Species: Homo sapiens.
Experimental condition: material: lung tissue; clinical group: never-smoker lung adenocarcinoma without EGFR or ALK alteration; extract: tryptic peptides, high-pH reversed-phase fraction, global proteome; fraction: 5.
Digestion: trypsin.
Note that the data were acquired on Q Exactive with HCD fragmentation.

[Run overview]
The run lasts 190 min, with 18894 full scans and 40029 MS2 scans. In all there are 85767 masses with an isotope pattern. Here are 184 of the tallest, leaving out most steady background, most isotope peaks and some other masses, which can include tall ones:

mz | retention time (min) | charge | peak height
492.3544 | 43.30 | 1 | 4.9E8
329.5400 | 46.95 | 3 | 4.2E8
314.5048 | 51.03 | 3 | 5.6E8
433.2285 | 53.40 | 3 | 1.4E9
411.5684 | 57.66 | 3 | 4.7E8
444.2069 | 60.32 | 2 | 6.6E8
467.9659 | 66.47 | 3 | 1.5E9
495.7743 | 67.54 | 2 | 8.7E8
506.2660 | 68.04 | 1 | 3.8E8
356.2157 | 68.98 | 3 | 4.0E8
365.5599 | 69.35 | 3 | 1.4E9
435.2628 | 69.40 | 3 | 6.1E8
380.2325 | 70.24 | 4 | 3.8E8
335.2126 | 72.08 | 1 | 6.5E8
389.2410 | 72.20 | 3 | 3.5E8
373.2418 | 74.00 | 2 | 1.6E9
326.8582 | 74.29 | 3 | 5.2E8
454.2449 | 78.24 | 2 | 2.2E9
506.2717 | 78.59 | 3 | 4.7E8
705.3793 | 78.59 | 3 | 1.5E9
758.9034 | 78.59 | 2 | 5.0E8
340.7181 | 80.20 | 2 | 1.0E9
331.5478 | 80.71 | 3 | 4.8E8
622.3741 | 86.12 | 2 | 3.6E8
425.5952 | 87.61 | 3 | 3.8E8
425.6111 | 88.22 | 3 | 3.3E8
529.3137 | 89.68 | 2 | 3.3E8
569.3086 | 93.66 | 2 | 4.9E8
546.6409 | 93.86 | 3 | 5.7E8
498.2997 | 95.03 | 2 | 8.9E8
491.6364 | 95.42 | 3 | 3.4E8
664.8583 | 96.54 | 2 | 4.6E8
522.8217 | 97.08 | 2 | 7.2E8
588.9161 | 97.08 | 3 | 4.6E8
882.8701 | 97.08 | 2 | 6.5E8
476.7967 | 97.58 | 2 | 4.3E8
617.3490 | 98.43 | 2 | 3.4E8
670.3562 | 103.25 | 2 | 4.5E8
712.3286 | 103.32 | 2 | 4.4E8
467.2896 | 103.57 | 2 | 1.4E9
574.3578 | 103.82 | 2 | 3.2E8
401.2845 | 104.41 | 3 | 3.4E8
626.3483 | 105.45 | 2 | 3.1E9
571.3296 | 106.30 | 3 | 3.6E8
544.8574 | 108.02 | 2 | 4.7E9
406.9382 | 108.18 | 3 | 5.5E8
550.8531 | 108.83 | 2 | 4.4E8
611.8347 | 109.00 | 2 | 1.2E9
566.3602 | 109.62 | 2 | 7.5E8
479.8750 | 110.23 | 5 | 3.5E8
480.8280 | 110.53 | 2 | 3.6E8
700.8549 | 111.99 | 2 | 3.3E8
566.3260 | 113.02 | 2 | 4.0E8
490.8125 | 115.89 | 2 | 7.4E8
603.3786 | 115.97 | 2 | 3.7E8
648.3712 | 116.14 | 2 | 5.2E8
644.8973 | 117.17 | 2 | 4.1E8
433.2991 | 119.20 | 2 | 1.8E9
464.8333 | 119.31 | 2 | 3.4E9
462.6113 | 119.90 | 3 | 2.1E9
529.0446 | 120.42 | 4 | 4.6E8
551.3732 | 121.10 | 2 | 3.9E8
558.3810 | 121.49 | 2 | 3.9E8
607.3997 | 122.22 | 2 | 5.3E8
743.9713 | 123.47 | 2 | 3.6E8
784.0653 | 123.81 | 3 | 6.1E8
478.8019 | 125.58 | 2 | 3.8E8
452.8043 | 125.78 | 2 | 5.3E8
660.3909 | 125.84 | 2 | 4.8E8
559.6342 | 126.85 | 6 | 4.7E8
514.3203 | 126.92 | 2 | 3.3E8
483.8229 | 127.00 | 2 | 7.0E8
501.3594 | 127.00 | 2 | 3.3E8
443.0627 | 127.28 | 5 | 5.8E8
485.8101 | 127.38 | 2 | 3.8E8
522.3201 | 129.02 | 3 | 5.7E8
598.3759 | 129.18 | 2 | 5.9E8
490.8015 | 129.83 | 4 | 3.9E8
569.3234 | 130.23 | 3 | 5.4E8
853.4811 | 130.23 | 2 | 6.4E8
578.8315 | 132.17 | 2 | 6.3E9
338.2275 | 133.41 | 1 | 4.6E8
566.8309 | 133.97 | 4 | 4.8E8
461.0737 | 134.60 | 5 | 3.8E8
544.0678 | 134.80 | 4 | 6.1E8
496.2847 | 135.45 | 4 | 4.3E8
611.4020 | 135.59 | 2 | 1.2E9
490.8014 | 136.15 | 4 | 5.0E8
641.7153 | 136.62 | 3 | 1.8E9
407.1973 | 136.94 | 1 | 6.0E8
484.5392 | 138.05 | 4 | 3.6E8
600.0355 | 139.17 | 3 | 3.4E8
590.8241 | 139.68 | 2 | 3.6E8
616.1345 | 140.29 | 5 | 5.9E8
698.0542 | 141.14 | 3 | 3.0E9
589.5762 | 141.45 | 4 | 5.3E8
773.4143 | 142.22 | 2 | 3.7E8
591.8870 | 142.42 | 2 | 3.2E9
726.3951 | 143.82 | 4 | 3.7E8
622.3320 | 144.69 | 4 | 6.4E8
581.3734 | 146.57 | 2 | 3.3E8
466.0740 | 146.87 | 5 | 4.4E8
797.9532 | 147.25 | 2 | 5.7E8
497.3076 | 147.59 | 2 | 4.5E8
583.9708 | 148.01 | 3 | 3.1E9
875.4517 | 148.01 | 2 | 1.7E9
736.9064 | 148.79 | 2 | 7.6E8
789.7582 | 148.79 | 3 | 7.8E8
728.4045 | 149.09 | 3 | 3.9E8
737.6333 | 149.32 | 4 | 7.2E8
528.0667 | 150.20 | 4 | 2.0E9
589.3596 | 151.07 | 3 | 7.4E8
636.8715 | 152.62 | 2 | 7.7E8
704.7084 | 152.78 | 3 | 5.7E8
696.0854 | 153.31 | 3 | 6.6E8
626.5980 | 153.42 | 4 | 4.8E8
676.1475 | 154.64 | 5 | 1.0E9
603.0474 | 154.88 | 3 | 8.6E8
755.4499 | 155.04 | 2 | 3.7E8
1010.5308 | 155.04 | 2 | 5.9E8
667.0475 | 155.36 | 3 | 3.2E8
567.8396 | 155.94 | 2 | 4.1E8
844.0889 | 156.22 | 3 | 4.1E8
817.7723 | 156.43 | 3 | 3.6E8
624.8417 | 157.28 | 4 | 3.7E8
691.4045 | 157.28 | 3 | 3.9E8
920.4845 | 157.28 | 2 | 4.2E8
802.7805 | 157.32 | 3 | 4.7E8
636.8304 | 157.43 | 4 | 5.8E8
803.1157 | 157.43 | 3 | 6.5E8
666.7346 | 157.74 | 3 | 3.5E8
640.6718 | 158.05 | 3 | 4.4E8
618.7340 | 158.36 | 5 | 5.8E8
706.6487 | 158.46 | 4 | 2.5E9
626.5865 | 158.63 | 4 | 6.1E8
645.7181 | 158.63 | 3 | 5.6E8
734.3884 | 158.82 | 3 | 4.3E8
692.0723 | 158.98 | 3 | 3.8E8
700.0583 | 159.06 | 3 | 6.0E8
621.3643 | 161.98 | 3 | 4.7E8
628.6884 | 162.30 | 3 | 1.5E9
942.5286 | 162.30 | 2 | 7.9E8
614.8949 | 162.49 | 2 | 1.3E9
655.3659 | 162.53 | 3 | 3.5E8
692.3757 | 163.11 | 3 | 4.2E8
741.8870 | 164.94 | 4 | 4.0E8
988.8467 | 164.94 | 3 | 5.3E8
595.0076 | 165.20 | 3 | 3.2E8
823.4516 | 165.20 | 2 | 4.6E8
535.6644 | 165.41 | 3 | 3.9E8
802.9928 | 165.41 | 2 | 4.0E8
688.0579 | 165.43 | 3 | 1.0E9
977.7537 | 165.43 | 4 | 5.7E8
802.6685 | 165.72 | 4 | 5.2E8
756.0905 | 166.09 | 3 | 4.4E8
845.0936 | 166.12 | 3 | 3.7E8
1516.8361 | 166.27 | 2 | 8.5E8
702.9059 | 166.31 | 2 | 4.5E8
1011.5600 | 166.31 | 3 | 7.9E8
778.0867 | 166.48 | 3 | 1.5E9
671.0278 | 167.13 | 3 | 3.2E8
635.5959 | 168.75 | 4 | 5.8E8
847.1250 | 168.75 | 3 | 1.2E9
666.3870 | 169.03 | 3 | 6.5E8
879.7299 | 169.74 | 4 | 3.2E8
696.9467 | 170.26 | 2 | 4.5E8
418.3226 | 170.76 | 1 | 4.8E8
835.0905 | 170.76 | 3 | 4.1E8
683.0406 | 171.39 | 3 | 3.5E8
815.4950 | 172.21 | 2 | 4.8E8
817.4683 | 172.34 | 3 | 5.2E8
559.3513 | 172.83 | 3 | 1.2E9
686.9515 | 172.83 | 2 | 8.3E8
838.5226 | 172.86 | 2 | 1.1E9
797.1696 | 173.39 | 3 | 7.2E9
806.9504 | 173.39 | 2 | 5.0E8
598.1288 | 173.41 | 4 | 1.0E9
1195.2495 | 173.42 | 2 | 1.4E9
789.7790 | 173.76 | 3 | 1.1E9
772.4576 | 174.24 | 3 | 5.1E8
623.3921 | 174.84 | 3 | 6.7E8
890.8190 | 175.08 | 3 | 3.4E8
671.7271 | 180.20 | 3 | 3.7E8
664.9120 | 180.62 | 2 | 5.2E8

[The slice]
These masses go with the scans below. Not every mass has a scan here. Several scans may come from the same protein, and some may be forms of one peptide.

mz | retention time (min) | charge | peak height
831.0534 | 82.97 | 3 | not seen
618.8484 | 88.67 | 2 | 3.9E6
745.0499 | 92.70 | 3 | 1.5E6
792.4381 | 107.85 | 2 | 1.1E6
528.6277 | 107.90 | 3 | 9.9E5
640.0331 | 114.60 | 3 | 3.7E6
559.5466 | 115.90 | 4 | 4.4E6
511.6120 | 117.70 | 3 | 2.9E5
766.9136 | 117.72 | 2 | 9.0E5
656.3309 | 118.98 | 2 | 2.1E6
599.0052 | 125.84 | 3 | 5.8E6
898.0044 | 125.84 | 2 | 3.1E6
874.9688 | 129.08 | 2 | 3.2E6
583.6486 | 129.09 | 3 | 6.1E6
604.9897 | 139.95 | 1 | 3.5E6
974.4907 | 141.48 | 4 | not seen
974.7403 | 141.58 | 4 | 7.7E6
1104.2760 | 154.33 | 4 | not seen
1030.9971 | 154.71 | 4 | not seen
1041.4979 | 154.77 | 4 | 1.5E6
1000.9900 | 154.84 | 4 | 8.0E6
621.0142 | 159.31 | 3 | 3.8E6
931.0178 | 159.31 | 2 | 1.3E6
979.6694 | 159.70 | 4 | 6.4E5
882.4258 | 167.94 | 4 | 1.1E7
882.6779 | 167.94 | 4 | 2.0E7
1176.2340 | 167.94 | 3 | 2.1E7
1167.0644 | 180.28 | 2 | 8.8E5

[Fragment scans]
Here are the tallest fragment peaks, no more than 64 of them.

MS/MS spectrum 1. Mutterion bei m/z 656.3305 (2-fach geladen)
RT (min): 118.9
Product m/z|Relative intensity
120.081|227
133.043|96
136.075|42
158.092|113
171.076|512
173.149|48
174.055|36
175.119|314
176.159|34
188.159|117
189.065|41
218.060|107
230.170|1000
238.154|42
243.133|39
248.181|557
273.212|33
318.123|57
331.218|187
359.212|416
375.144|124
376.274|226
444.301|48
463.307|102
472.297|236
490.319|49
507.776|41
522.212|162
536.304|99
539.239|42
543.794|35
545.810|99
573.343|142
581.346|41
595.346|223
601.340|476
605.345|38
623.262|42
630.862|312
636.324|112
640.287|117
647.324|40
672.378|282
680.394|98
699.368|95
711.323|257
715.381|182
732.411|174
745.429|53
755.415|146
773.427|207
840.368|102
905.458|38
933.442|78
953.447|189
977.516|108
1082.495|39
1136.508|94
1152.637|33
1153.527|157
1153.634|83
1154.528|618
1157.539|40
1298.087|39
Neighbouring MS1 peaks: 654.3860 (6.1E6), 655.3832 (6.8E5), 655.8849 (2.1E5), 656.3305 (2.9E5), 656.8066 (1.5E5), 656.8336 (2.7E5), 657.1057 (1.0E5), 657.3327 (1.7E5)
Peptide: [TMT6plex]-ELEATFGC[Carbamidomethyl]R
Estimated confidence: 99%
Fragment assignments:
cleaved tag	230.17
b3	601.34
b1	359.21
y1	175.12
b4	672.38
y6	711.32
b2	472.30
imm(F)	120.08
b5	773.43
y8	953.45
a1	331.22
y4-NH3	522.21
b5-H2O	755.42
a3	573.34
y3-NH3	375.14
y5	640.29
y1-NH3	158.09
b7	977.52
internal GC[Carbamidomethyl]	218.06
y7	840.37
imm(C(cam))	133.04
y2-NH3	318.12
a5	745.43
a2	444.30
y5-NH3	623.26
y4	539.24
p-H2O^2	647.32
internal LE	243.13

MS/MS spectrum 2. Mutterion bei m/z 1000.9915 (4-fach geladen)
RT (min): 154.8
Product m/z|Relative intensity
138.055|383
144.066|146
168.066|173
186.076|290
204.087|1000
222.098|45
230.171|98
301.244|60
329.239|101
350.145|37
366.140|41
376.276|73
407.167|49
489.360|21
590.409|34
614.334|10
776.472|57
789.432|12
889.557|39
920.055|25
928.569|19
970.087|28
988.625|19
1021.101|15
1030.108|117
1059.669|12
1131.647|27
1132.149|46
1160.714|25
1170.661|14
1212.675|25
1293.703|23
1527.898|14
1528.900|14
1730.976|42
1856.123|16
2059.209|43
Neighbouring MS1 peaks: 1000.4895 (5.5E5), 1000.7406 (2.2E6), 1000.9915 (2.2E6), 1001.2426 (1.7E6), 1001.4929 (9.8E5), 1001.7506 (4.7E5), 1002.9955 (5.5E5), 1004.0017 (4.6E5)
Peptide: [TMT6plex]-VPGNVTAVLGETLK[TMT6plex] carrying about 2143 Da of N-glycan of unsettled composition, taking the precursor as the M+2 isotope peak
Estimated confidence: 90%
Fragment assignments:
oxonium HexNAc	204.09
oxonium HexNAc fragment	138.06
oxonium HexNAc-H2O	186.08
oxonium HexNAc-2H2O	168.07
oxonium HexNAc fragment	144.07
Y1^2	1030.11
b1	329.24
cleaved tag	230.17
y1	376.28
a1	301.24
y5	776.47
Y2^2+i	1132.15
Y1	2059.21
oxonium HexHexNAc	366.14
y6	889.56
y3	590.41
Y2^2	1131.65
Y3^2	1212.68
y9	1160.71
Y4^2	1293.70
y2	489.36
Y0^2	928.57
y7	988.63
Y0	1856.12
y13+i	1528.90
y13	1527.90
y8	1059.67

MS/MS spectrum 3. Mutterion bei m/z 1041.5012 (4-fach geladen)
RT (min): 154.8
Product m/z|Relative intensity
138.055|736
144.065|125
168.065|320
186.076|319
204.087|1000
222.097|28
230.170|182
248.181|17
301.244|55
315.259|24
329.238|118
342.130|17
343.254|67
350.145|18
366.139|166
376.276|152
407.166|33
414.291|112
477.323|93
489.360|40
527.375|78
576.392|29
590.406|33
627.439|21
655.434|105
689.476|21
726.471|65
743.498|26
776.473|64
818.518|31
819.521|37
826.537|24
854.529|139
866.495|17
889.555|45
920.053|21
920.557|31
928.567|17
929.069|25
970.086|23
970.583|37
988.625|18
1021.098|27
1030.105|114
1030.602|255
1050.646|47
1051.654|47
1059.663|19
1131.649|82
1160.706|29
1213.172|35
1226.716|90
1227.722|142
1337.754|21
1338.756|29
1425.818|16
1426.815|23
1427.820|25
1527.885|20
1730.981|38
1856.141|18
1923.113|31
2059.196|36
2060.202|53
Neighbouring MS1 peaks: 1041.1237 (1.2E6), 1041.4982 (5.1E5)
Peptide: [TMT6plex]-VPGNVTAVLGETLK[TMT6plex] carrying about 2305 Da of N-glycan of unsettled composition, taking the precursor as the M+2 isotope peak
Estimated confidence: 90%
Fragment assignments:
oxonium HexNAc	204.09
oxonium HexNAc fragment	138.06
oxonium HexNAc-2H2O	168.07
oxonium HexNAc-H2O	186.08
Y1^2+i	1030.60
cleaved tag	230.17
oxonium HexHexNAc	366.14
y1	376.28
oxonium HexNAc fragment	144.07
b1	329.24
Y1^2	1030.11
Y2^2	1131.65
y5	776.47
a1	301.24
Y1+i	2060.20
y6	889.56
y2	489.36
Y1	2059.20
y3	590.41
y9	1160.71
Y0^2+i	929.07
y13	1527.89
y8	1059.66
y7	988.63
Y0	1856.14
Y0^2	928.57

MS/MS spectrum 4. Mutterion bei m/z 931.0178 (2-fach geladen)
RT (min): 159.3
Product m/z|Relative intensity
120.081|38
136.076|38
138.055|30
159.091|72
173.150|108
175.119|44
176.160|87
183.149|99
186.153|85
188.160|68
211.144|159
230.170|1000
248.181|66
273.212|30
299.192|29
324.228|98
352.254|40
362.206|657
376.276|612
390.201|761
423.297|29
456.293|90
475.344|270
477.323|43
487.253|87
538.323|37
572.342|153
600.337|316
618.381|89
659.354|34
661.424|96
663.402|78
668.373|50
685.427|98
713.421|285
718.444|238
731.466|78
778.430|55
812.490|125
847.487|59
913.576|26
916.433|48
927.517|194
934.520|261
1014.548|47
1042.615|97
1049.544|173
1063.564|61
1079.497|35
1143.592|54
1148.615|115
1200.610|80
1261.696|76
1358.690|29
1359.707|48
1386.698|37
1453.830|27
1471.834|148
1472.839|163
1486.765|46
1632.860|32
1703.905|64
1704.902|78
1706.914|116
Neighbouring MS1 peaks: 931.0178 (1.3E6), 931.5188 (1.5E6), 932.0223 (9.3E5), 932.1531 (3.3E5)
Peptide: [TMT6plex]-C[Carbamidomethyl]PLLVDSEGWVK[TMT6plex]
Estimated confidence: 99%
Fragment assignments:
cleaved tag	230.17
b1	390.20
a1	362.21
y1	376.28
b3	600.34
b4	713.42
y2	475.34
y6	934.52
y4	718.44
b6	927.52
y7	1049.54
y11+i	1472.84
internal PL	211.14
a3	572.34
y11	1471.83
b5	812.49
y8	1148.62
internal PL-CO	183.15
a4	685.43
internal PLL	324.23
y3	661.42
b2	487.25
b9	1200.61
y9	1261.70
imm(W)	159.09
y5	847.49
b8	1143.59
b7	1014.55
b10	1386.70
internal PLLVD	538.32
internal PLLV	423.30
a10	1358.69
y11-H2O	1453.83

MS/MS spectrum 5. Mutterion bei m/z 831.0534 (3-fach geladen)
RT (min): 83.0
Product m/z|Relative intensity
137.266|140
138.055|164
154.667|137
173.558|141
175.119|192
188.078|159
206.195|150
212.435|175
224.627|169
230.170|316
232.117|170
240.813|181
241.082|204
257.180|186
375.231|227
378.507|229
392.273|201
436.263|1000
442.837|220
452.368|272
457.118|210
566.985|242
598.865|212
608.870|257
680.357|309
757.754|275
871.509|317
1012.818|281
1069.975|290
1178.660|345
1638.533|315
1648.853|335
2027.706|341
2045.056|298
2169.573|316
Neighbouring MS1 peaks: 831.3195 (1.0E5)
Peptide: unassigned

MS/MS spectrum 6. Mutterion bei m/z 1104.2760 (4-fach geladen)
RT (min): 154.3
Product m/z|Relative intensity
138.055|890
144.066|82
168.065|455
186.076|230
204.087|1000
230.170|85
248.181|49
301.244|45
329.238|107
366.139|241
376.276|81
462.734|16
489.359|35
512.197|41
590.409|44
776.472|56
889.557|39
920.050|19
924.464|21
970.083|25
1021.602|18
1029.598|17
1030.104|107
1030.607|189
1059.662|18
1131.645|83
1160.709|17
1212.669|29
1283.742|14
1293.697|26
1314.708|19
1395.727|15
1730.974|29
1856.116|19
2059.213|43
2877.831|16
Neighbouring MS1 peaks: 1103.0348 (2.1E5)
Peptide: [TMT6plex]-VPGNVTAVLGETLK[TMT6plex] with an N-glycan of about 2556 Da, composition not settled, taking the precursor as the M+2 isotope peak
Estimated confidence: 90%
Fragment assignments:
oxonium HexNAc	204.09
oxonium HexNAc fragment	138.06
oxonium HexNAc-2H2O	168.07
oxonium HexHexNAc	366.14
oxonium HexNAc-H2O	186.08
Y1^2+i	1030.61
Y1^2	1030.10
b1	329.24
cleaved tag	230.17
Y2^2	1131.65
oxonium HexNAc fragment	144.07
y1	376.28
y5	776.47
a1	301.24
y3	590.41
Y1	2059.21
y6	889.56
y2	489.36
Y3^2	1212.67
Y4^2	1293.70
Y0	1856.12
y8	1059.66
y9	1160.71

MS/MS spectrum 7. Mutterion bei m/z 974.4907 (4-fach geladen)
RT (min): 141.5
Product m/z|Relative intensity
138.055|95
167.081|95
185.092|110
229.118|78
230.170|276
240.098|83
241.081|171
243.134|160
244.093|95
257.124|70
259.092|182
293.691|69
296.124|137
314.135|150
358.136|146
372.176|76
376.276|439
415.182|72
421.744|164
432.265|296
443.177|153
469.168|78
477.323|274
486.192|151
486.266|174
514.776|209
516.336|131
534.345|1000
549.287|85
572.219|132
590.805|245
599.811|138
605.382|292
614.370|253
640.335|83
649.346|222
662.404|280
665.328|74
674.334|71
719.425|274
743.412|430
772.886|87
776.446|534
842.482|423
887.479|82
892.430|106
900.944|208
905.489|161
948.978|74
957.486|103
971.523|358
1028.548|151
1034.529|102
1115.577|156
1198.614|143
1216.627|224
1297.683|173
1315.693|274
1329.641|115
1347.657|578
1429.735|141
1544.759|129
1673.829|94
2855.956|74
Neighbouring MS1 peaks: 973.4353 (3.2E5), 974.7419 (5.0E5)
Peptide: [TMT6plex]-TM[Oxidation]TVEVEGSTVNDQQLEEVVLPSEEEGGGAGTK[TMT6plex] with an M+1 precursor
Estimated confidence: 85%
Fragment assignments:
y3	534.35
y12	1347.66
y7	776.45
y1	376.28
b5-CH4SO	743.41
b6-CH4SO	842.48
b7-CH4SO	971.52
y4	605.38
y5	662.40
cleaved tag	230.17
y6	719.43
b11-CH4SO	1315.69
y2	477.32
b4-CH4SO	614.37
b10-CH4SO	1216.63
y8	905.49
b9-CH4SO	1115.58
internal PSEE	443.18
internal NDQQ	486.19
b8-CH4SO	1028.55
internal PSE	314.14
internal NDQ	358.14
b12-CH4SO	1429.74
internal PSE-H2O	296.12
internal PSEEE	572.22
y3-H2O	516.34
b13-CH4SO	1544.76
y12-H2O	1329.64
y9	1034.53
internal EGG	244.09
y8-H2O	887.48
internal LEE	372.18
y12-H2O^2	665.33
internal EVEG	415.18
y12^2	674.33

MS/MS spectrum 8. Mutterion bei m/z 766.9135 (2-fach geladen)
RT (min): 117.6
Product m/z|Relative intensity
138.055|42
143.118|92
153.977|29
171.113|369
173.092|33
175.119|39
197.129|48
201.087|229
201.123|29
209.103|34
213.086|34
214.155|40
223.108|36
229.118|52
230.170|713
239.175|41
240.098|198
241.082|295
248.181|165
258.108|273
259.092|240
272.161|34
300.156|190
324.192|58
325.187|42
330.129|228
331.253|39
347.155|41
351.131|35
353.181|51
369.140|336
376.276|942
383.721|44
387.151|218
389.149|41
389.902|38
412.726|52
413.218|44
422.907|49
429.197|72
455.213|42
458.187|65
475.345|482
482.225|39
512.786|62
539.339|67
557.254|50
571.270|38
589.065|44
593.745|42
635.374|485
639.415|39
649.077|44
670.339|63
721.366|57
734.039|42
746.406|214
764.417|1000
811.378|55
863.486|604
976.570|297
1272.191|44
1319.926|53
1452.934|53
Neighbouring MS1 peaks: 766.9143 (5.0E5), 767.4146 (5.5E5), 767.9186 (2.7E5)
Peptide: VAEEQLVEC[Carbamidomethyl]VK[TMT6plex]
Estimated confidence: 99%
Fragment assignments:
y4	764.42
y1	376.28
cleaved tag	230.17
y5	863.49
y3	635.37
y2	475.35
b2	171.11
internal EEQ-H2O	369.14
y6	976.57
internal EE-H2O	241.08
internal EQ	258.11
internal EE	259.09
internal AE	201.09
internal AEE	330.13
internal EEQ	387.15
y4-H2O	746.41
internal EQ-H2O	240.10
b3	300.16
a2	143.12
b4	429.20
internal AEEQ	458.19
b6	670.34
internal VE	229.12
b5	557.25
internal VEC[Carbamidomethyl]	389.15
a3	272.16
internal AE-CO	173.09
internal VE-CO	201.12

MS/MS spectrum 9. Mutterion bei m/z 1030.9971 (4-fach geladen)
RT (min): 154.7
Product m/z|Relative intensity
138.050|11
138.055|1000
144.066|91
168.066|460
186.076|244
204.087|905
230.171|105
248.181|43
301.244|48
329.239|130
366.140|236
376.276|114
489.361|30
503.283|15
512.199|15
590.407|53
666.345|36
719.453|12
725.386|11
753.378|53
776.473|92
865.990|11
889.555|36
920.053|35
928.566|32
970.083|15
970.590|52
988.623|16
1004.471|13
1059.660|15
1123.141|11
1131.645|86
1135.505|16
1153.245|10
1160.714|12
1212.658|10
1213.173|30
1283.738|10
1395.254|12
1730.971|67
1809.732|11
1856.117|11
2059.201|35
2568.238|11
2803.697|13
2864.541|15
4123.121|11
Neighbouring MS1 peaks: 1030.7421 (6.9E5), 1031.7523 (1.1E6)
Peptide: [TMT6plex]-VPGNVTAVLGETLK[TMT6plex] carrying about 2264 Da of N-glycan of unsettled composition, taking the precursor as the M+1 isotope peak
Estimated confidence: 90%
Fragment assignments:
oxonium HexNAc fragment	138.06
oxonium HexNAc	204.09
oxonium HexNAc-2H2O	168.07
oxonium HexNAc-H2O	186.08
oxonium HexHexNAc	366.14
b1	329.24
y1	376.28
cleaved tag	230.17
y5	776.47
oxonium HexNAc fragment	144.07
Y2^2	1131.65
y3	590.41
a1	301.24
y6	889.56
Y1	2059.20
Y0^2	928.57
y2	489.36
y7	988.62
y8	1059.66
oxonium HexHexNAcFuc	512.20
y9	1160.71
y4	719.45
Y0	1856.12

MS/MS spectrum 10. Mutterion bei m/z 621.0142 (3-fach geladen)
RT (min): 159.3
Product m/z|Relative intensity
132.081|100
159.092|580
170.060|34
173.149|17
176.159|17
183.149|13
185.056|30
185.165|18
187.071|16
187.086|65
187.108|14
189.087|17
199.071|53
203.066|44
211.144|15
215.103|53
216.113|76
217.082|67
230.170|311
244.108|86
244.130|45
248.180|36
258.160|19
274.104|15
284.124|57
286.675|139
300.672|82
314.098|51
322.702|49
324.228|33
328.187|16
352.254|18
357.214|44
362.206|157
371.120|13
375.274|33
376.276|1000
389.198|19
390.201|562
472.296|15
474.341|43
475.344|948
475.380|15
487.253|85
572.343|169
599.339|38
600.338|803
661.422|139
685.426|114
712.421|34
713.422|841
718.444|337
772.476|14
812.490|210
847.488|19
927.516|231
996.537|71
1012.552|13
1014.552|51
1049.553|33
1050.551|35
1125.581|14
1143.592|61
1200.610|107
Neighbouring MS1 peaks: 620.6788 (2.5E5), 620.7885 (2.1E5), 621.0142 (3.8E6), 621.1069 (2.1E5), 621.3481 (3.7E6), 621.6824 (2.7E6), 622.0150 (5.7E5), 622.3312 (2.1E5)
The same neutral mass as scan 4, in a different charge state and at about the same time. The peaks in common include that scan's b8, b9, y1, y2, y3, y4, y5 and y7.
Peptide: [TMT6plex]-C[Carbamidomethyl]PLLVDSEGWVK[TMT6plex]
Estimated confidence: 99%
Fragment assignments:
y1	376.28
y2	475.34
b4	713.42
b3	600.34
imm(W)	159.09
b1	390.20
y4	718.44
cleaved tag	230.17
b6	927.52
b5	812.49
a3	572.34
a1	362.21
y3	661.42
a4	685.43
b9	1200.61
internal GW	244.11
b2	487.25
internal GW-CO	216.11
b7-H2O	996.54
internal SE	217.08
b8	1143.59
internal SE-H2O	199.07
internal VD	215.10
b7	1014.55
y3-NH3^2	322.70
internal DS	203.07
y7+i	1050.55
internal PLL	324.23
y7	1049.55
internal DS-H2O	185.06
y5	847.49
internal SE-CO	189.09
internal EG	187.07
internal LVD	328.19
internal SEG	274.10
internal PL	211.14
b8-H2O	1125.58
internal VD-CO	187.11
internal PL-CO	183.15

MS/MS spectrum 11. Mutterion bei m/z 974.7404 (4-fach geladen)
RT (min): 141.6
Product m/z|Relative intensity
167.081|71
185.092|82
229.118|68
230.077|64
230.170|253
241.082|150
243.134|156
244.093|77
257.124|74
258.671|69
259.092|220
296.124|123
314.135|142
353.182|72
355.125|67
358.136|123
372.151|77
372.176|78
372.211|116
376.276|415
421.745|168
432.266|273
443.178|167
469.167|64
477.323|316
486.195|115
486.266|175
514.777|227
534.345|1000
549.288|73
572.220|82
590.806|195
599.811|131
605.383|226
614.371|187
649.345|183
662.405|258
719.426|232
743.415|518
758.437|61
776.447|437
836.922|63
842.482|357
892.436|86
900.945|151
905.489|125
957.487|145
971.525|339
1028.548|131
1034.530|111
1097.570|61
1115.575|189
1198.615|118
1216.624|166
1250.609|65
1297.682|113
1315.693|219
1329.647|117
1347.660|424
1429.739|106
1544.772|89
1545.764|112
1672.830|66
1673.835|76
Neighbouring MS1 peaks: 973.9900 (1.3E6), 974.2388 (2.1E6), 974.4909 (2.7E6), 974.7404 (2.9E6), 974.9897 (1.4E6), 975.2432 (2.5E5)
Peptide: [TMT6plex]-TM[Oxidation]TVEVEGSTVNDQQLEEVVLPSEEEGGGAGTK[TMT6plex] with an M+2 precursor
Estimated confidence: 85%
Fragment assignments:
y3	534.35
b5-CH4SO	743.42
y7	776.45
y12	1347.66
y1	376.28
b6-CH4SO	842.48
b7-CH4SO	971.53
y2	477.32
y5	662.41
cleaved tag	230.17
y6	719.43
y4	605.38
b11-CH4SO	1315.69
b9-CH4SO	1115.58
b4-CH4SO	614.37
internal PSEE	443.18
b10-CH4SO	1216.62
internal PSE	314.14
b8-CH4SO	1028.55
y8	905.49
internal PSE-H2O	296.12
internal NDQ	358.14
y12-H2O	1329.65
internal NDQQ	486.20
b13-CH4SO+i	1545.76
y9	1034.53
b12-CH4SO	1429.74
b13-CH4SO	1544.77
internal PSEEE	572.22
internal LEE	372.18
internal EGG	244.09
internal DQQ	372.15
b14-CH4SO+i	1673.84
y3-H2O^2	258.67
b14-CH4SO	1672.83
y11	1250.61
y7-H2O	758.44

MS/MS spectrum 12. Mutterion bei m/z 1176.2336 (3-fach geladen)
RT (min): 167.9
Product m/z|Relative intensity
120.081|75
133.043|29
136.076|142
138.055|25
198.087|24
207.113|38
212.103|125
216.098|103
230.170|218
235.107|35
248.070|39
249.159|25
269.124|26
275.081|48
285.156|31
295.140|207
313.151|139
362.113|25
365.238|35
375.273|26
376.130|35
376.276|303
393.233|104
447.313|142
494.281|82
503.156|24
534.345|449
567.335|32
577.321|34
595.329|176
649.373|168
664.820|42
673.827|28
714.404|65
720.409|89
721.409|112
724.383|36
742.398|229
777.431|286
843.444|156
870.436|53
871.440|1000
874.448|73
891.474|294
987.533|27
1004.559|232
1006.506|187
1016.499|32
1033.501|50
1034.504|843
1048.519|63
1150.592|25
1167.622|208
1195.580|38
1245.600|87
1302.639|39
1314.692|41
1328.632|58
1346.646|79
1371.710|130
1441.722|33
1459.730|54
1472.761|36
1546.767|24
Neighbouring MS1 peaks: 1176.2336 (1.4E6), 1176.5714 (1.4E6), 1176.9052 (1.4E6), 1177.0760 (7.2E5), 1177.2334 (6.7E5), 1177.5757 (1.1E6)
Peptide: [TMT6plex]-YTTFEYPNTISFSC[Carbamidomethyl]NTGFYLNGADSAK[TMT6plex]
Estimated confidence: 99%
Fragment assignments:
b5	871.44
b6	1034.50
y3	534.35
y1	376.28
y7	891.47
y6	777.43
y8	1004.56
b4	742.40
cleaved tag	230.17
y9	1167.62
internal PNT-H2O	295.14
a6	1006.51
b3	595.33
y4	649.37
a5	843.44
imm(Y)	136.08
y2	447.31
internal PNT	313.15
y11	1371.71
internal PN	212.10
b1	393.23
internal NT	216.10
y5	720.41
b8	1245.60
b2	494.28
b9	1346.65
imm(F)	120.08
y7-NH3	874.45
a4	714.40
y22^2	1328.63
b10	1459.73
internal C[Carbamidomethyl]N	275.08
y10	1314.69
internal SC[Carbamidomethyl]	248.07
internal SF-CO	207.11
y12	1472.76
b4-H2O	724.38
internal SF	235.11
a1	365.24
internal C[Carbamidomethyl]NT	376.13
b3-H2O	577.32
b10-H2O	1441.72
b6-H2O	1016.50
a3	567.34
internal LNG	285.16
imm(C(cam))	133.04
y8-NH3	987.53
internal SC[Carbamidomethyl]N	362.11
y9-NH3	1150.59
internal NT-H2O	198.09
b11	1546.77

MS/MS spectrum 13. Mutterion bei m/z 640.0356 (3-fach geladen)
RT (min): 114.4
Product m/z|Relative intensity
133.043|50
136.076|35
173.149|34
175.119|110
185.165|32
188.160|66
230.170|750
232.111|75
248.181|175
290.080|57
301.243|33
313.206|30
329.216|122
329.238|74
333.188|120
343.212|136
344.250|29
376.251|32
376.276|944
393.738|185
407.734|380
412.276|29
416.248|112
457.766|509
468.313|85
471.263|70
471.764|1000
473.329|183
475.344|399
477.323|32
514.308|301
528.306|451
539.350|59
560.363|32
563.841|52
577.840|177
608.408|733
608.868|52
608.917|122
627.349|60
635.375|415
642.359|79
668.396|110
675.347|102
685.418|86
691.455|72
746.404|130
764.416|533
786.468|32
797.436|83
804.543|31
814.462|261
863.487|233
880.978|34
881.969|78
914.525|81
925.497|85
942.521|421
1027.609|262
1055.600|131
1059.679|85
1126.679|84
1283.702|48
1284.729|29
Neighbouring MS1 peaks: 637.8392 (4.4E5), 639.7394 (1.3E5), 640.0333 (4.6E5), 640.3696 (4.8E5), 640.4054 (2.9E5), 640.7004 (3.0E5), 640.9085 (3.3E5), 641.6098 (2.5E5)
Relative to scan 8, the neutral mass is about 385.27 Da heavier. Recurring here: that scan's y1, y2, y3, y4 and y5. Shifted by that mass: that scan's b3 to 685.42 (b4 here), b4 to 814.46 (b5 here), b5 to 942.52 (b6 here), b6 to 1055.60 (b7 here).
Peptide: [TMT6plex]-RVAEEQLVEC[Carbamidomethyl]VK[TMT6plex]
Estimated confidence: 98%
Fragment assignments:
b6^2	471.76
y1	376.28
cleaved tag	230.17
y4	764.42
b7^2	528.31
b6	942.52
y3	635.38
y2	475.34
b5^2	407.73
a7	1027.61
b5	814.46
y5	863.49
b8^2	577.84
b4^2	343.21
b7	1055.60
y4-H2O	746.40
b4-NH3	668.40
b4	685.42
b2-NH3	468.31
b6-NH3	925.50
b5-NH3	797.44
a6	914.53
b9^2	642.36
b3-NH3	539.35
internal EC[Carbamidomethyl]	290.08
imm(C(cam))	133.04
a5	786.47

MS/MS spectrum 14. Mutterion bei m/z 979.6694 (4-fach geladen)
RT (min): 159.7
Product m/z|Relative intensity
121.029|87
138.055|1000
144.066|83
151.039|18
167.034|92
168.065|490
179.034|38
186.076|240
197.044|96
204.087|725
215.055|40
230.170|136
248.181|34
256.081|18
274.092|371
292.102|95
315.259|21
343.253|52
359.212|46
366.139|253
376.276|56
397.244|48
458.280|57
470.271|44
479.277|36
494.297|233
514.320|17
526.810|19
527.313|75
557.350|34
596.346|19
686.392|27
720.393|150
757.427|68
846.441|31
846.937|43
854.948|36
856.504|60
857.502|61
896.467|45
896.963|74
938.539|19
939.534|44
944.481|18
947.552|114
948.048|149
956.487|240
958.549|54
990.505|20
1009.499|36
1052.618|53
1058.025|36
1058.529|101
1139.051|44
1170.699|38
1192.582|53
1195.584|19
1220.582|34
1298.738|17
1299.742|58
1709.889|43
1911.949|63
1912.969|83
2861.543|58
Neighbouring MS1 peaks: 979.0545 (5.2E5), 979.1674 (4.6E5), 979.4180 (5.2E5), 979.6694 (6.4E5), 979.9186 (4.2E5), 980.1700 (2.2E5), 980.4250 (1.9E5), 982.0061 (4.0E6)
Peptide: [TMT6plex]-LGN[Glycan:HexNAc4Hex5NeuAc2]WSAMPSC[Carbamidomethyl]K[TMT6plex] with an M+2 precursor
Estimated confidence: 90%
Fragment assignments:
oxonium HexNAc fragment	138.06
oxonium HexNAc	204.09
oxonium HexNAc-2H2O	168.07
oxonium NeuAc-H2O	274.09
oxonium HexHexNAc	366.14
oxonium HexNAc-H2O	186.08
Y1^2	956.49
y4	720.39
cleaved tag	230.17
Y2^2+i	1058.53
oxonium NeuAc	292.10
Y1+i	1912.97
oxonium HexNAc fragment	144.07
Y1	1911.95
y1	376.28
b1	343.25
Y3^2	1139.05
Y0^2	854.95
Y2^2	1058.03
y7	1009.50
a1	315.26
y8	1195.58
b3	514.32

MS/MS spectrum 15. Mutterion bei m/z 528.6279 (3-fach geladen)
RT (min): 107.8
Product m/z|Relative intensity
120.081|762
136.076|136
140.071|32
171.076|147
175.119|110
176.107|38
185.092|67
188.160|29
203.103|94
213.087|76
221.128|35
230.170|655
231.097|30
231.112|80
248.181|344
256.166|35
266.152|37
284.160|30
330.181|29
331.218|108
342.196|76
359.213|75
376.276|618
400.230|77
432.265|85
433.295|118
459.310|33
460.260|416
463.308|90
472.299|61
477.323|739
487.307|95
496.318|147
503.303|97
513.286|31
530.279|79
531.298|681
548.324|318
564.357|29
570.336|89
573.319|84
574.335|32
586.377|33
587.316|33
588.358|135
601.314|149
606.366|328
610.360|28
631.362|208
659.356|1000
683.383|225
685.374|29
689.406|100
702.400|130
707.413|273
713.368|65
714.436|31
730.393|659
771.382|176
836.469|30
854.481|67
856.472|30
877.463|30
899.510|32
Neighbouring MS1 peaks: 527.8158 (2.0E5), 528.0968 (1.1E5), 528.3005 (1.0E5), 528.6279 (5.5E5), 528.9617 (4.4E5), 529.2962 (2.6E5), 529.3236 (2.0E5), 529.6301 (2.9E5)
Peptide: [TMT6plex]-TEAQAFTETK[TMT6plex]
Estimated confidence: 99%
Fragment assignments:
b4	659.36
imm(F)	120.08
y2	477.32
b3	531.30
b5	730.39
cleaved tag	230.17
y1	376.28
b2	460.26
y3	606.37
y4	707.41
a4	631.36
y3-H2O	588.36
a5	702.40
b1	331.22
y4-H2O	689.41
a3	503.30
internal TE-CO	203.10
a2	432.27
internal TE-H2O	213.09
y5	854.48
b5-NH3	713.37
y2-H2O	459.31
b3-H2O	513.29
internal TE	231.10
y5-H2O	836.47
b6	877.46

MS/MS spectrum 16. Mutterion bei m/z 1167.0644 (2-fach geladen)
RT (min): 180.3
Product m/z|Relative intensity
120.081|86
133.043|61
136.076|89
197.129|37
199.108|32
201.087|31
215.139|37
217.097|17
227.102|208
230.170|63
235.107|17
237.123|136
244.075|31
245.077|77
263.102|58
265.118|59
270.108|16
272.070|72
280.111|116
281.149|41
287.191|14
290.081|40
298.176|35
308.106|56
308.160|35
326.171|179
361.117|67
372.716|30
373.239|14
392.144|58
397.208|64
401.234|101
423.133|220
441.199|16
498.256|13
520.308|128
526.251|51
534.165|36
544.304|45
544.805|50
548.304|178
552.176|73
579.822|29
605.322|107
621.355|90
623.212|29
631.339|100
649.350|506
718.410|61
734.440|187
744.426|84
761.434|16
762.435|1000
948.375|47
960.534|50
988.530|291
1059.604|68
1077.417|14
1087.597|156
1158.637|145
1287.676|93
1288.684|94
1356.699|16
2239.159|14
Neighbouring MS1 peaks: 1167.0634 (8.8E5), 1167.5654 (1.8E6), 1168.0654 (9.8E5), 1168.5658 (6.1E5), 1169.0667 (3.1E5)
Peptide: unknown

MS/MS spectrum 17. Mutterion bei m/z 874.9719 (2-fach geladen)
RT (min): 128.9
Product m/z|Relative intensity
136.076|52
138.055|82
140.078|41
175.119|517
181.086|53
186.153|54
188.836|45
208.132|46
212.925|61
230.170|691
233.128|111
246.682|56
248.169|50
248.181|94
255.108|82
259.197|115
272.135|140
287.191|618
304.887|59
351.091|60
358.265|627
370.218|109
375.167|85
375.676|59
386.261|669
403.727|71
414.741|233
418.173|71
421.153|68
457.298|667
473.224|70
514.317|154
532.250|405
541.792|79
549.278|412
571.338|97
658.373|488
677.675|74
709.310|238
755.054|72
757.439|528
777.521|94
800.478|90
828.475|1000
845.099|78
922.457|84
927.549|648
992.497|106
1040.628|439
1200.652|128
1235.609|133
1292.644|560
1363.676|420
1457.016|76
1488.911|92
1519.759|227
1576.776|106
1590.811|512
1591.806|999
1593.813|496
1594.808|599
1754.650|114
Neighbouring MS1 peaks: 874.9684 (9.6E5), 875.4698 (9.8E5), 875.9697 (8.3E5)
Peptide: [TMT6plex]-GVAGGSVAVLC[Carbamidomethyl]PYNR
Estimated confidence: 99%
Fragment assignments:
b8	828.48
cleaved tag	230.17
b2	386.26
b3	457.30
b9	927.55
a2	358.27
b1	287.19
y12	1292.64
b7	757.44
y1	175.12
b6	658.37
b10	1040.63
y13	1363.68
y4	549.28
y4-NH3	532.25
y5	709.31
b4	514.32
y2-NH3	272.14
y11	1235.61
b11	1200.65
a1	259.20
y8	992.50
b5	571.34
a8	800.48
internal PYN	375.17
internal C[Carbamidomethyl]PY	421.15
imm(Y)	136.08

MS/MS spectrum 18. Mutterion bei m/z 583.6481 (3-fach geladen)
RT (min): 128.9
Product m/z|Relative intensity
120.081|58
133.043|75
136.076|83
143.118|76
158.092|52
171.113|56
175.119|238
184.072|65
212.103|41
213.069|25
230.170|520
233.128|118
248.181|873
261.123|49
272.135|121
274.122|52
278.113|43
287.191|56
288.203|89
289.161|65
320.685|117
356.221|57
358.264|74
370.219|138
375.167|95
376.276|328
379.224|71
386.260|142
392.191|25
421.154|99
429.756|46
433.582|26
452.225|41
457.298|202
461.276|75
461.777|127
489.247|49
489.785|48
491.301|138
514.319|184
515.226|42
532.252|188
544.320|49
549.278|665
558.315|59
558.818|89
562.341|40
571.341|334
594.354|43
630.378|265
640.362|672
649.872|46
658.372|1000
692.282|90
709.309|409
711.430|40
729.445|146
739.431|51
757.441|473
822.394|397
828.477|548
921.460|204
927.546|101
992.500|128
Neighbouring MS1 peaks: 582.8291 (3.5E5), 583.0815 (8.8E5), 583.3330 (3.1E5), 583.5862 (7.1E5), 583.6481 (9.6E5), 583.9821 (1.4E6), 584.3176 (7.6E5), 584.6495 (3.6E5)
The same neutral mass as scan 17, in a different charge state and at about the same time. The peaks in common include scan 17's b6, b7, b8, b9, y1, y4, y5 and y8.
Peptide: [TMT6plex]-GVAGGSVAVLC[Carbamidomethyl]PYNR
Estimated confidence: 99%
Fragment assignments:
b6	658.37
b6-H2O	640.36
y4	549.28
b8	828.48
cleaved tag	230.17
b7	757.44
y5	709.31
y6	822.39
b5	571.34
a6	630.38
y1	175.12
y7	921.46
b3	457.30
y4-NH3	532.25
b4	514.32
a7	729.45
b2	386.26
y8	992.50
y2-NH3	272.14
internal PY-CO	233.13
b9	927.55
internal C[Carbamidomethyl]PY	421.15
internal PYN	375.17
y5-NH3	692.28
imm(Y)	136.08
internal VA-CO	143.12
imm(C(cam))	133.04
a2	358.26
y2	289.16
b1	287.19
internal VA	171.11
y1-NH3	158.09
internal LC[Carbamidomethyl]	274.12
b7-H2O	739.43
internal PY	261.12
internal YN	278.11
y3	452.23

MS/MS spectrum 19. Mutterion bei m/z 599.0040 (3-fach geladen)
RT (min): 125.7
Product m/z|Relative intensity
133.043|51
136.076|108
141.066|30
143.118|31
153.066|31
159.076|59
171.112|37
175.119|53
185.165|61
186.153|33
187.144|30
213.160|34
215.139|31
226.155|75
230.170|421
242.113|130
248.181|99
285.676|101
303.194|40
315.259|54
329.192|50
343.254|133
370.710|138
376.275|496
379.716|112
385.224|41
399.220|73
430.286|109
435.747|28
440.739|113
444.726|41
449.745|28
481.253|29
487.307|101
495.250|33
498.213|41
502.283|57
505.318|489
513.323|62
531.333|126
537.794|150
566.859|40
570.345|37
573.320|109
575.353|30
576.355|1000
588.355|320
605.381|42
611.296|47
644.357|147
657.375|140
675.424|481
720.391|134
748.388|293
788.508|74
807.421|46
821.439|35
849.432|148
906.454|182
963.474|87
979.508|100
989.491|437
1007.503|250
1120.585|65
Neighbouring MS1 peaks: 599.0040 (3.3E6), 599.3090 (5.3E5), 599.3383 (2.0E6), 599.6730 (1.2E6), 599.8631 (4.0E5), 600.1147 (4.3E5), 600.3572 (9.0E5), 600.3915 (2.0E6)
Peptide: [TMT6plex]-LSTGC[Carbamidomethyl]TGTLVAEK[TMT6plex]
Estimated confidence: 99%
Fragment assignments:
y3	576.36
y1	376.28
y2	505.32
y4	675.42
b8-H2O	989.49
cleaved tag	230.17
b4	588.36
b5	748.39
b8	1007.50
b7	906.45
b6	849.43
a5	720.39
b1	343.25
b3	531.33
b2	430.29
y2-H2O	487.31
a8	979.51
y5	788.51
b9	1120.59
b3-H2O	513.32
internal LV-CO	185.17
internal TG	159.08
a1	315.26
imm(C(cam))	133.04
b4-H2O	570.35
internal VA	171.11
a6	821.44
internal LV	213.16
internal TL	215.14
internal VA-CO	143.12
internal TG-H2O	141.07
internal TL-CO	187.14

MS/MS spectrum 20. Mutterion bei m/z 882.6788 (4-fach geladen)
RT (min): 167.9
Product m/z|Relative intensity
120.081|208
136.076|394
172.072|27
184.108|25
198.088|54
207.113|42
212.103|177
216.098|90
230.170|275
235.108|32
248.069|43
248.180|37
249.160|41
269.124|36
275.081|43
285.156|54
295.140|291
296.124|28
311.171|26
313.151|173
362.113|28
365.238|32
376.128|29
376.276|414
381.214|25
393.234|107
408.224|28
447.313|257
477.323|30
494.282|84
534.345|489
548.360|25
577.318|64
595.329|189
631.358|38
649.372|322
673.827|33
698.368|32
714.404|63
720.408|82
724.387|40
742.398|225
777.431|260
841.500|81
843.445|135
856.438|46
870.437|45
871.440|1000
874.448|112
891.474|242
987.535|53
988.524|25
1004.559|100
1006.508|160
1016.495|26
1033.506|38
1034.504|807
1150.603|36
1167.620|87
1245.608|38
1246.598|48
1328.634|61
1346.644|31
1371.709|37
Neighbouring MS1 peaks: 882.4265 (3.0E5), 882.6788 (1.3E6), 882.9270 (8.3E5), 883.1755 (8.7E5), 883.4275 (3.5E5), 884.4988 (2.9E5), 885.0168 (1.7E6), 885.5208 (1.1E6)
Peptide: [TMT6plex]-YTTFEYPNTISFSC[Carbamidomethyl]NTGFYLNGADSAK[TMT6plex] with an M+1 precursor
Estimated confidence: 90%
Competing matches: [TMT6plex]-YTTFEYPNTISFSC[Carbamidomethyl]N[Deamidated]TGFYLNGADSAK[TMT6plex] 5%
Fragment assignments under the best match:
b5	871.44
b6	1034.50
y3	534.35
y1	376.28
imm(Y)	136.08
y4	649.37
internal PNT-H2O	295.14
cleaved tag	230.17
y6	777.43
y2	447.31
y7	891.47
b4	742.40
imm(F)	120.08
b3	595.33
internal PN	212.10
internal PNT	313.15
a6	1006.51
a5	843.45
y7-NH3	874.45
b1	393.23
y8	1004.56
internal NT	216.10
y9	1167.62
b2	494.28
y5	720.41
b3-H2O	577.32
a4	714.40
y22^2	1328.63
internal NT-H2O	198.09
internal LNG	285.16
y8-NH3	987.54
internal C[Carbamidomethyl]N	275.08
internal SC[Carbamidomethyl]	248.07
internal SF-CO	207.11
b4-H2O	724.39
y4-H2O	631.36
b8	1245.61
y11	1371.71
y9-NH3	1150.60
internal SF	235.11
a1	365.24
b9	1346.64
internal C[Carbamidomethyl]NT	376.13
internal SC[Carbamidomethyl]N	362.11
internal NG	172.07
b6-H2O	1016.50
internal PN-CO	184.11

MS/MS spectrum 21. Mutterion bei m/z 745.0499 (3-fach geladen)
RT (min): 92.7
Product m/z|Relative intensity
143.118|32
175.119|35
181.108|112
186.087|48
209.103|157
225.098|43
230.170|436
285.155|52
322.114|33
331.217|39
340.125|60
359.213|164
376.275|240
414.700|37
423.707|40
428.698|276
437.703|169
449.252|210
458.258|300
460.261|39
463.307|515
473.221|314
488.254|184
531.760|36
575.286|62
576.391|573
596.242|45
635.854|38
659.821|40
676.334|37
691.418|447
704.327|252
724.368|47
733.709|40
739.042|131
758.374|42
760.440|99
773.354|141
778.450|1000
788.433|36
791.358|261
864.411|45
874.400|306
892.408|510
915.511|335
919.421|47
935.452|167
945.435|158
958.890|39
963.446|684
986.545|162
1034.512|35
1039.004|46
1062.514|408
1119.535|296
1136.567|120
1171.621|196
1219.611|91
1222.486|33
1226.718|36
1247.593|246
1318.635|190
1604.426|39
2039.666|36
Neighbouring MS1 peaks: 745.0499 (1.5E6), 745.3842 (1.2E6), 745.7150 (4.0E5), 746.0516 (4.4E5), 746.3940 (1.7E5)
Peptide: [TMT6plex]-EESESTAVGQAHSDISK[TMT6plex]
Estimated confidence: 99%
Fragment assignments:
y5	778.45
b7	963.45
y3	576.39
y2	463.31
b6	892.41
y4	691.42
cleaved tag	230.17
b8	1062.51
y6	915.51
b6-H2O	874.40
y6^2	458.26
b9	1119.54
b5	791.36
b4	704.33
b10	1247.59
y1	376.28
y6-H2O^2	449.25
y9	1171.62
b11	1318.64
b2	488.25
a7	935.45
b1	359.21
y7	986.55
b7-H2O	945.44
internal AH	209.10
b5-H2O	773.35
p-H2O^3	739.04
internal AH-CO	181.11
y5-H2O	760.44
b3	575.29
internal HSD	340.13
internal VGQ	285.16
internal GQ	186.09
a6	864.41
internal HS	225.10
a2	460.26
a1	331.22
y10^2	635.85
a4	676.33
a8	1034.51
internal HSD-H2O	322.11

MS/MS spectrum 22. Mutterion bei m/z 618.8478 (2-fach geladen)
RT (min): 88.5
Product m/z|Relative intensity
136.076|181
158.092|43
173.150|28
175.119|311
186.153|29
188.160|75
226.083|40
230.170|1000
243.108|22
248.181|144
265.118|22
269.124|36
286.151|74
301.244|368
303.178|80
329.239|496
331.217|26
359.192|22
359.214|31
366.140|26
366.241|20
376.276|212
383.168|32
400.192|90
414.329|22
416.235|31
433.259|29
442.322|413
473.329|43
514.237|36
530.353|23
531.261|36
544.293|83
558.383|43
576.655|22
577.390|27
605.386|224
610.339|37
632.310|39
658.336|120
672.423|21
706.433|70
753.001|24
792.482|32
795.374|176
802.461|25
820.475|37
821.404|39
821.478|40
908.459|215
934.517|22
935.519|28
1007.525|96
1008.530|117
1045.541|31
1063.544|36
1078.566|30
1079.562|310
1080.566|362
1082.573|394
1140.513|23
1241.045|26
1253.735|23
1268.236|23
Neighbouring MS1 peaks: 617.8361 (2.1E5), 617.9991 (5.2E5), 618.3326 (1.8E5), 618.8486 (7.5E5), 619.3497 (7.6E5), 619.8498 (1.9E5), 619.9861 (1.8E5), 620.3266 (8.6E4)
Peptide: [TMT6plex]-VIYTNNQR
Estimated confidence: 99%
Fragment assignments:
cleaved tag	230.17
b1	329.24
b2	442.32
a1	301.24
y1	175.12
b3	605.39
y7	908.46
imm(Y)	136.08
y6	795.37
y3-NH3	400.19
y2	303.18
y2-NH3	286.15
b4	706.43
y1-NH3	158.09
y5	632.31
b5	820.48
p-NH3^2	610.34
y4-NH3	514.24
y4	531.26
a5	792.48
a3	577.39
b5-H2O	802.46
a2	414.33
internal YT	265.12
internal NQ	243.11
b6	934.52

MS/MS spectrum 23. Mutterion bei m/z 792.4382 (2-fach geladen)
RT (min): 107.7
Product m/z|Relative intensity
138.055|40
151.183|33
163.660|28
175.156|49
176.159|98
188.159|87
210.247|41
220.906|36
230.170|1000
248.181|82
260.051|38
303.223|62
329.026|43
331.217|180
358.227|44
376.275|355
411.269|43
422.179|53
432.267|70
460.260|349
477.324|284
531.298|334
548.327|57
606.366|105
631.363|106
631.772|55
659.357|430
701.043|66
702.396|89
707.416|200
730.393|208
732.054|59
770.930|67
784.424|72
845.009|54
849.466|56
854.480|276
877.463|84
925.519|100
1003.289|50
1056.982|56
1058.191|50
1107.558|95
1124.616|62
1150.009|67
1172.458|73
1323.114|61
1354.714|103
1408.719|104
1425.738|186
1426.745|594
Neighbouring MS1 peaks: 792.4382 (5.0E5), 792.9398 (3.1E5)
Same neutral mass as scan 15, in a different charge state and at about the same time. Shared peaks include scan 15's b4, b5, b6, y1, y2, y3, y4 and y5.
Peptide: [TMT6plex]-TEAQAFTETK[TMT6plex]
Estimated confidence: 99%
Fragment assignments:
cleaved tag	230.17
b4	659.36
y1	376.28
b2	460.26
b3	531.30
y2	477.32
y5	854.48
b5	730.39
y4	707.42
b1	331.22
a4	631.36
y3	606.37
y6	925.52
b8	1107.56
a5	702.40
b6	877.46
a2	432.27
a1	303.22
y8	1124.62
a6	849.47

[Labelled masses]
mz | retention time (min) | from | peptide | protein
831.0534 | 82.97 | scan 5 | unknown | -
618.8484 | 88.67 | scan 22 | [TMT6plex]-VIYTNNQR | PLVAP
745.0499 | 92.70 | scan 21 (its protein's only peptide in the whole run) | [TMT6plex]-EESESTAVGQAHSDISK[TMT6plex] | AKAP12 (rests on one peptide)
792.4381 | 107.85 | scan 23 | [TMT6plex]-TEAQAFTETK[TMT6plex] | NLRP2
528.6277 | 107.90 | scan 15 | [TMT6plex]-TEAQAFTETK[TMT6plex] | NLRP2
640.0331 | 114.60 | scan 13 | [TMT6plex]-RVAEEQLVEC[Carbamidomethyl]VK[TMT6plex] | PLVAP
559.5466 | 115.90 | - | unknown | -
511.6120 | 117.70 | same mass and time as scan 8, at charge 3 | VAEEQLVEC[Carbamidomethyl]VK[TMT6plex] | PLVAP
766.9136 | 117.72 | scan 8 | VAEEQLVEC[Carbamidomethyl]VK[TMT6plex] | PLVAP
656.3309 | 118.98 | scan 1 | [TMT6plex]-ELEATFGC[Carbamidomethyl]R | NLRP2 (or a close relative)
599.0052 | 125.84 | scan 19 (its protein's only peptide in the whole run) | [TMT6plex]-LSTGC[Carbamidomethyl]TGTLVAEK[TMT6plex] | PRSS23 (rests on one peptide)
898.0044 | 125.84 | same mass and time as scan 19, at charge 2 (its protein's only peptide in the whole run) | [TMT6plex]-LSTGC[Carbamidomethyl]TGTLVAEK[TMT6plex] | PRSS23 (rests on one peptide)
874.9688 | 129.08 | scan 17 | [TMT6plex]-GVAGGSVAVLC[Carbamidomethyl]PYNR | PIGR
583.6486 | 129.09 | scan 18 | [TMT6plex]-GVAGGSVAVLC[Carbamidomethyl]PYNR | PIGR
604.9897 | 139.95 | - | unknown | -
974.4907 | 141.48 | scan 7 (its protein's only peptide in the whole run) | [TMT6plex]-TM[Oxidation]TVEVEGSTVNDQQLEEVVLPSEEEGGGAGTK[TMT6plex] with an M+1 precursor | AKAP12 (rests on one peptide)
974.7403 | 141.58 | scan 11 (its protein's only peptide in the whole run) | [TMT6plex]-TM[Oxidation]TVEVEGSTVNDQQLEEVVLPSEEEGGGAGTK[TMT6plex] with an M+2 precursor | AKAP12 (rests on one peptide)
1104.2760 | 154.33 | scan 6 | [TMT6plex]-VPGNVTAVLGETLK[TMT6plex], glycosylated (about 2556 Da of glycan, composition uncertain), taking the precursor as the M+2 isotope peak | PIGR
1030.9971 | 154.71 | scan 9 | [TMT6plex]-VPGNVTAVLGETLK[TMT6plex] plus an N-glycan near 2264 Da; its composition is open, taking the precursor as the M+1 isotope peak | PIGR
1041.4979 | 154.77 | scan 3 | [TMT6plex]-VPGNVTAVLGETLK[TMT6plex] with an N-glycan of about 2305 Da, composition not settled, taking the precursor as the M+2 isotope peak | PIGR
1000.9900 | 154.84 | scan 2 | [TMT6plex]-VPGNVTAVLGETLK[TMT6plex] with an N-glycan of about 2143 Da, composition not settled, taking the precursor as the M+2 isotope peak | PIGR
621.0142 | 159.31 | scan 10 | [TMT6plex]-C[Carbamidomethyl]PLLVDSEGWVK[TMT6plex] | PIGR
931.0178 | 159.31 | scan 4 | [TMT6plex]-C[Carbamidomethyl]PLLVDSEGWVK[TMT6plex] | PIGR
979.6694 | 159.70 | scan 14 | [TMT6plex]-LGN[Glycan:HexNAc4Hex5NeuAc2]WSAMPSC[Carbamidomethyl]K[TMT6plex] with an M+2 precursor | APOH
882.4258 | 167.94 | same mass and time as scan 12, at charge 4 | [TMT6plex]-YTTFEYPNTISFSC[Carbamidomethyl]NTGFYLNGADSAK[TMT6plex] | APOH
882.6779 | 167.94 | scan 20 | [TMT6plex]-YTTFEYPNTISFSC[Carbamidomethyl]NTGFYLNGADSAK[TMT6plex] with an M+1 precursor | APOH
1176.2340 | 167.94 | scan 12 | [TMT6plex]-YTTFEYPNTISFSC[Carbamidomethyl]NTGFYLNGADSAK[TMT6plex] | APOH
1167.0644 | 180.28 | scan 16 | unknown | -

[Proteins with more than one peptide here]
- Scans 1, 15 and 23: 2 peptides of NACHT, LRR and PYD domains-containing protein 2 (NLRP2, Q9NX02). These scans cover residues 129-138 and 568-576 of its 1062 residues. 1 of the peptides could also come from a close relative.
- Scans 2, 3, 4, 6, 9, 10, 17 and 18: 3 peptides of Polymeric immunoglobulin receptor (PIGR, P01833). These scans cover residues 361-375, 395-406 and 466-479 of its 764 residues.
- Scans 7, 11 and 21: 2 peptides of A-kinase anchor protein 12 (AKAP12, Q02952). These scans cover residues 1616-1632 and 1641-1673 of its 1782 residues.
- Scans 8, 13 and 22: 3 peptides of Plasmalemma vesicle-associated protein (PLVAP, Q9BX97). These scans cover residues 124-131 and 191-202 of its 442 residues.
- Scans 12, 14 and 20: 2 peptides of Beta-2-glycoprotein 1 (APOH, P02749). These scans cover residues 97-123 and 251-261 of its 345 residues.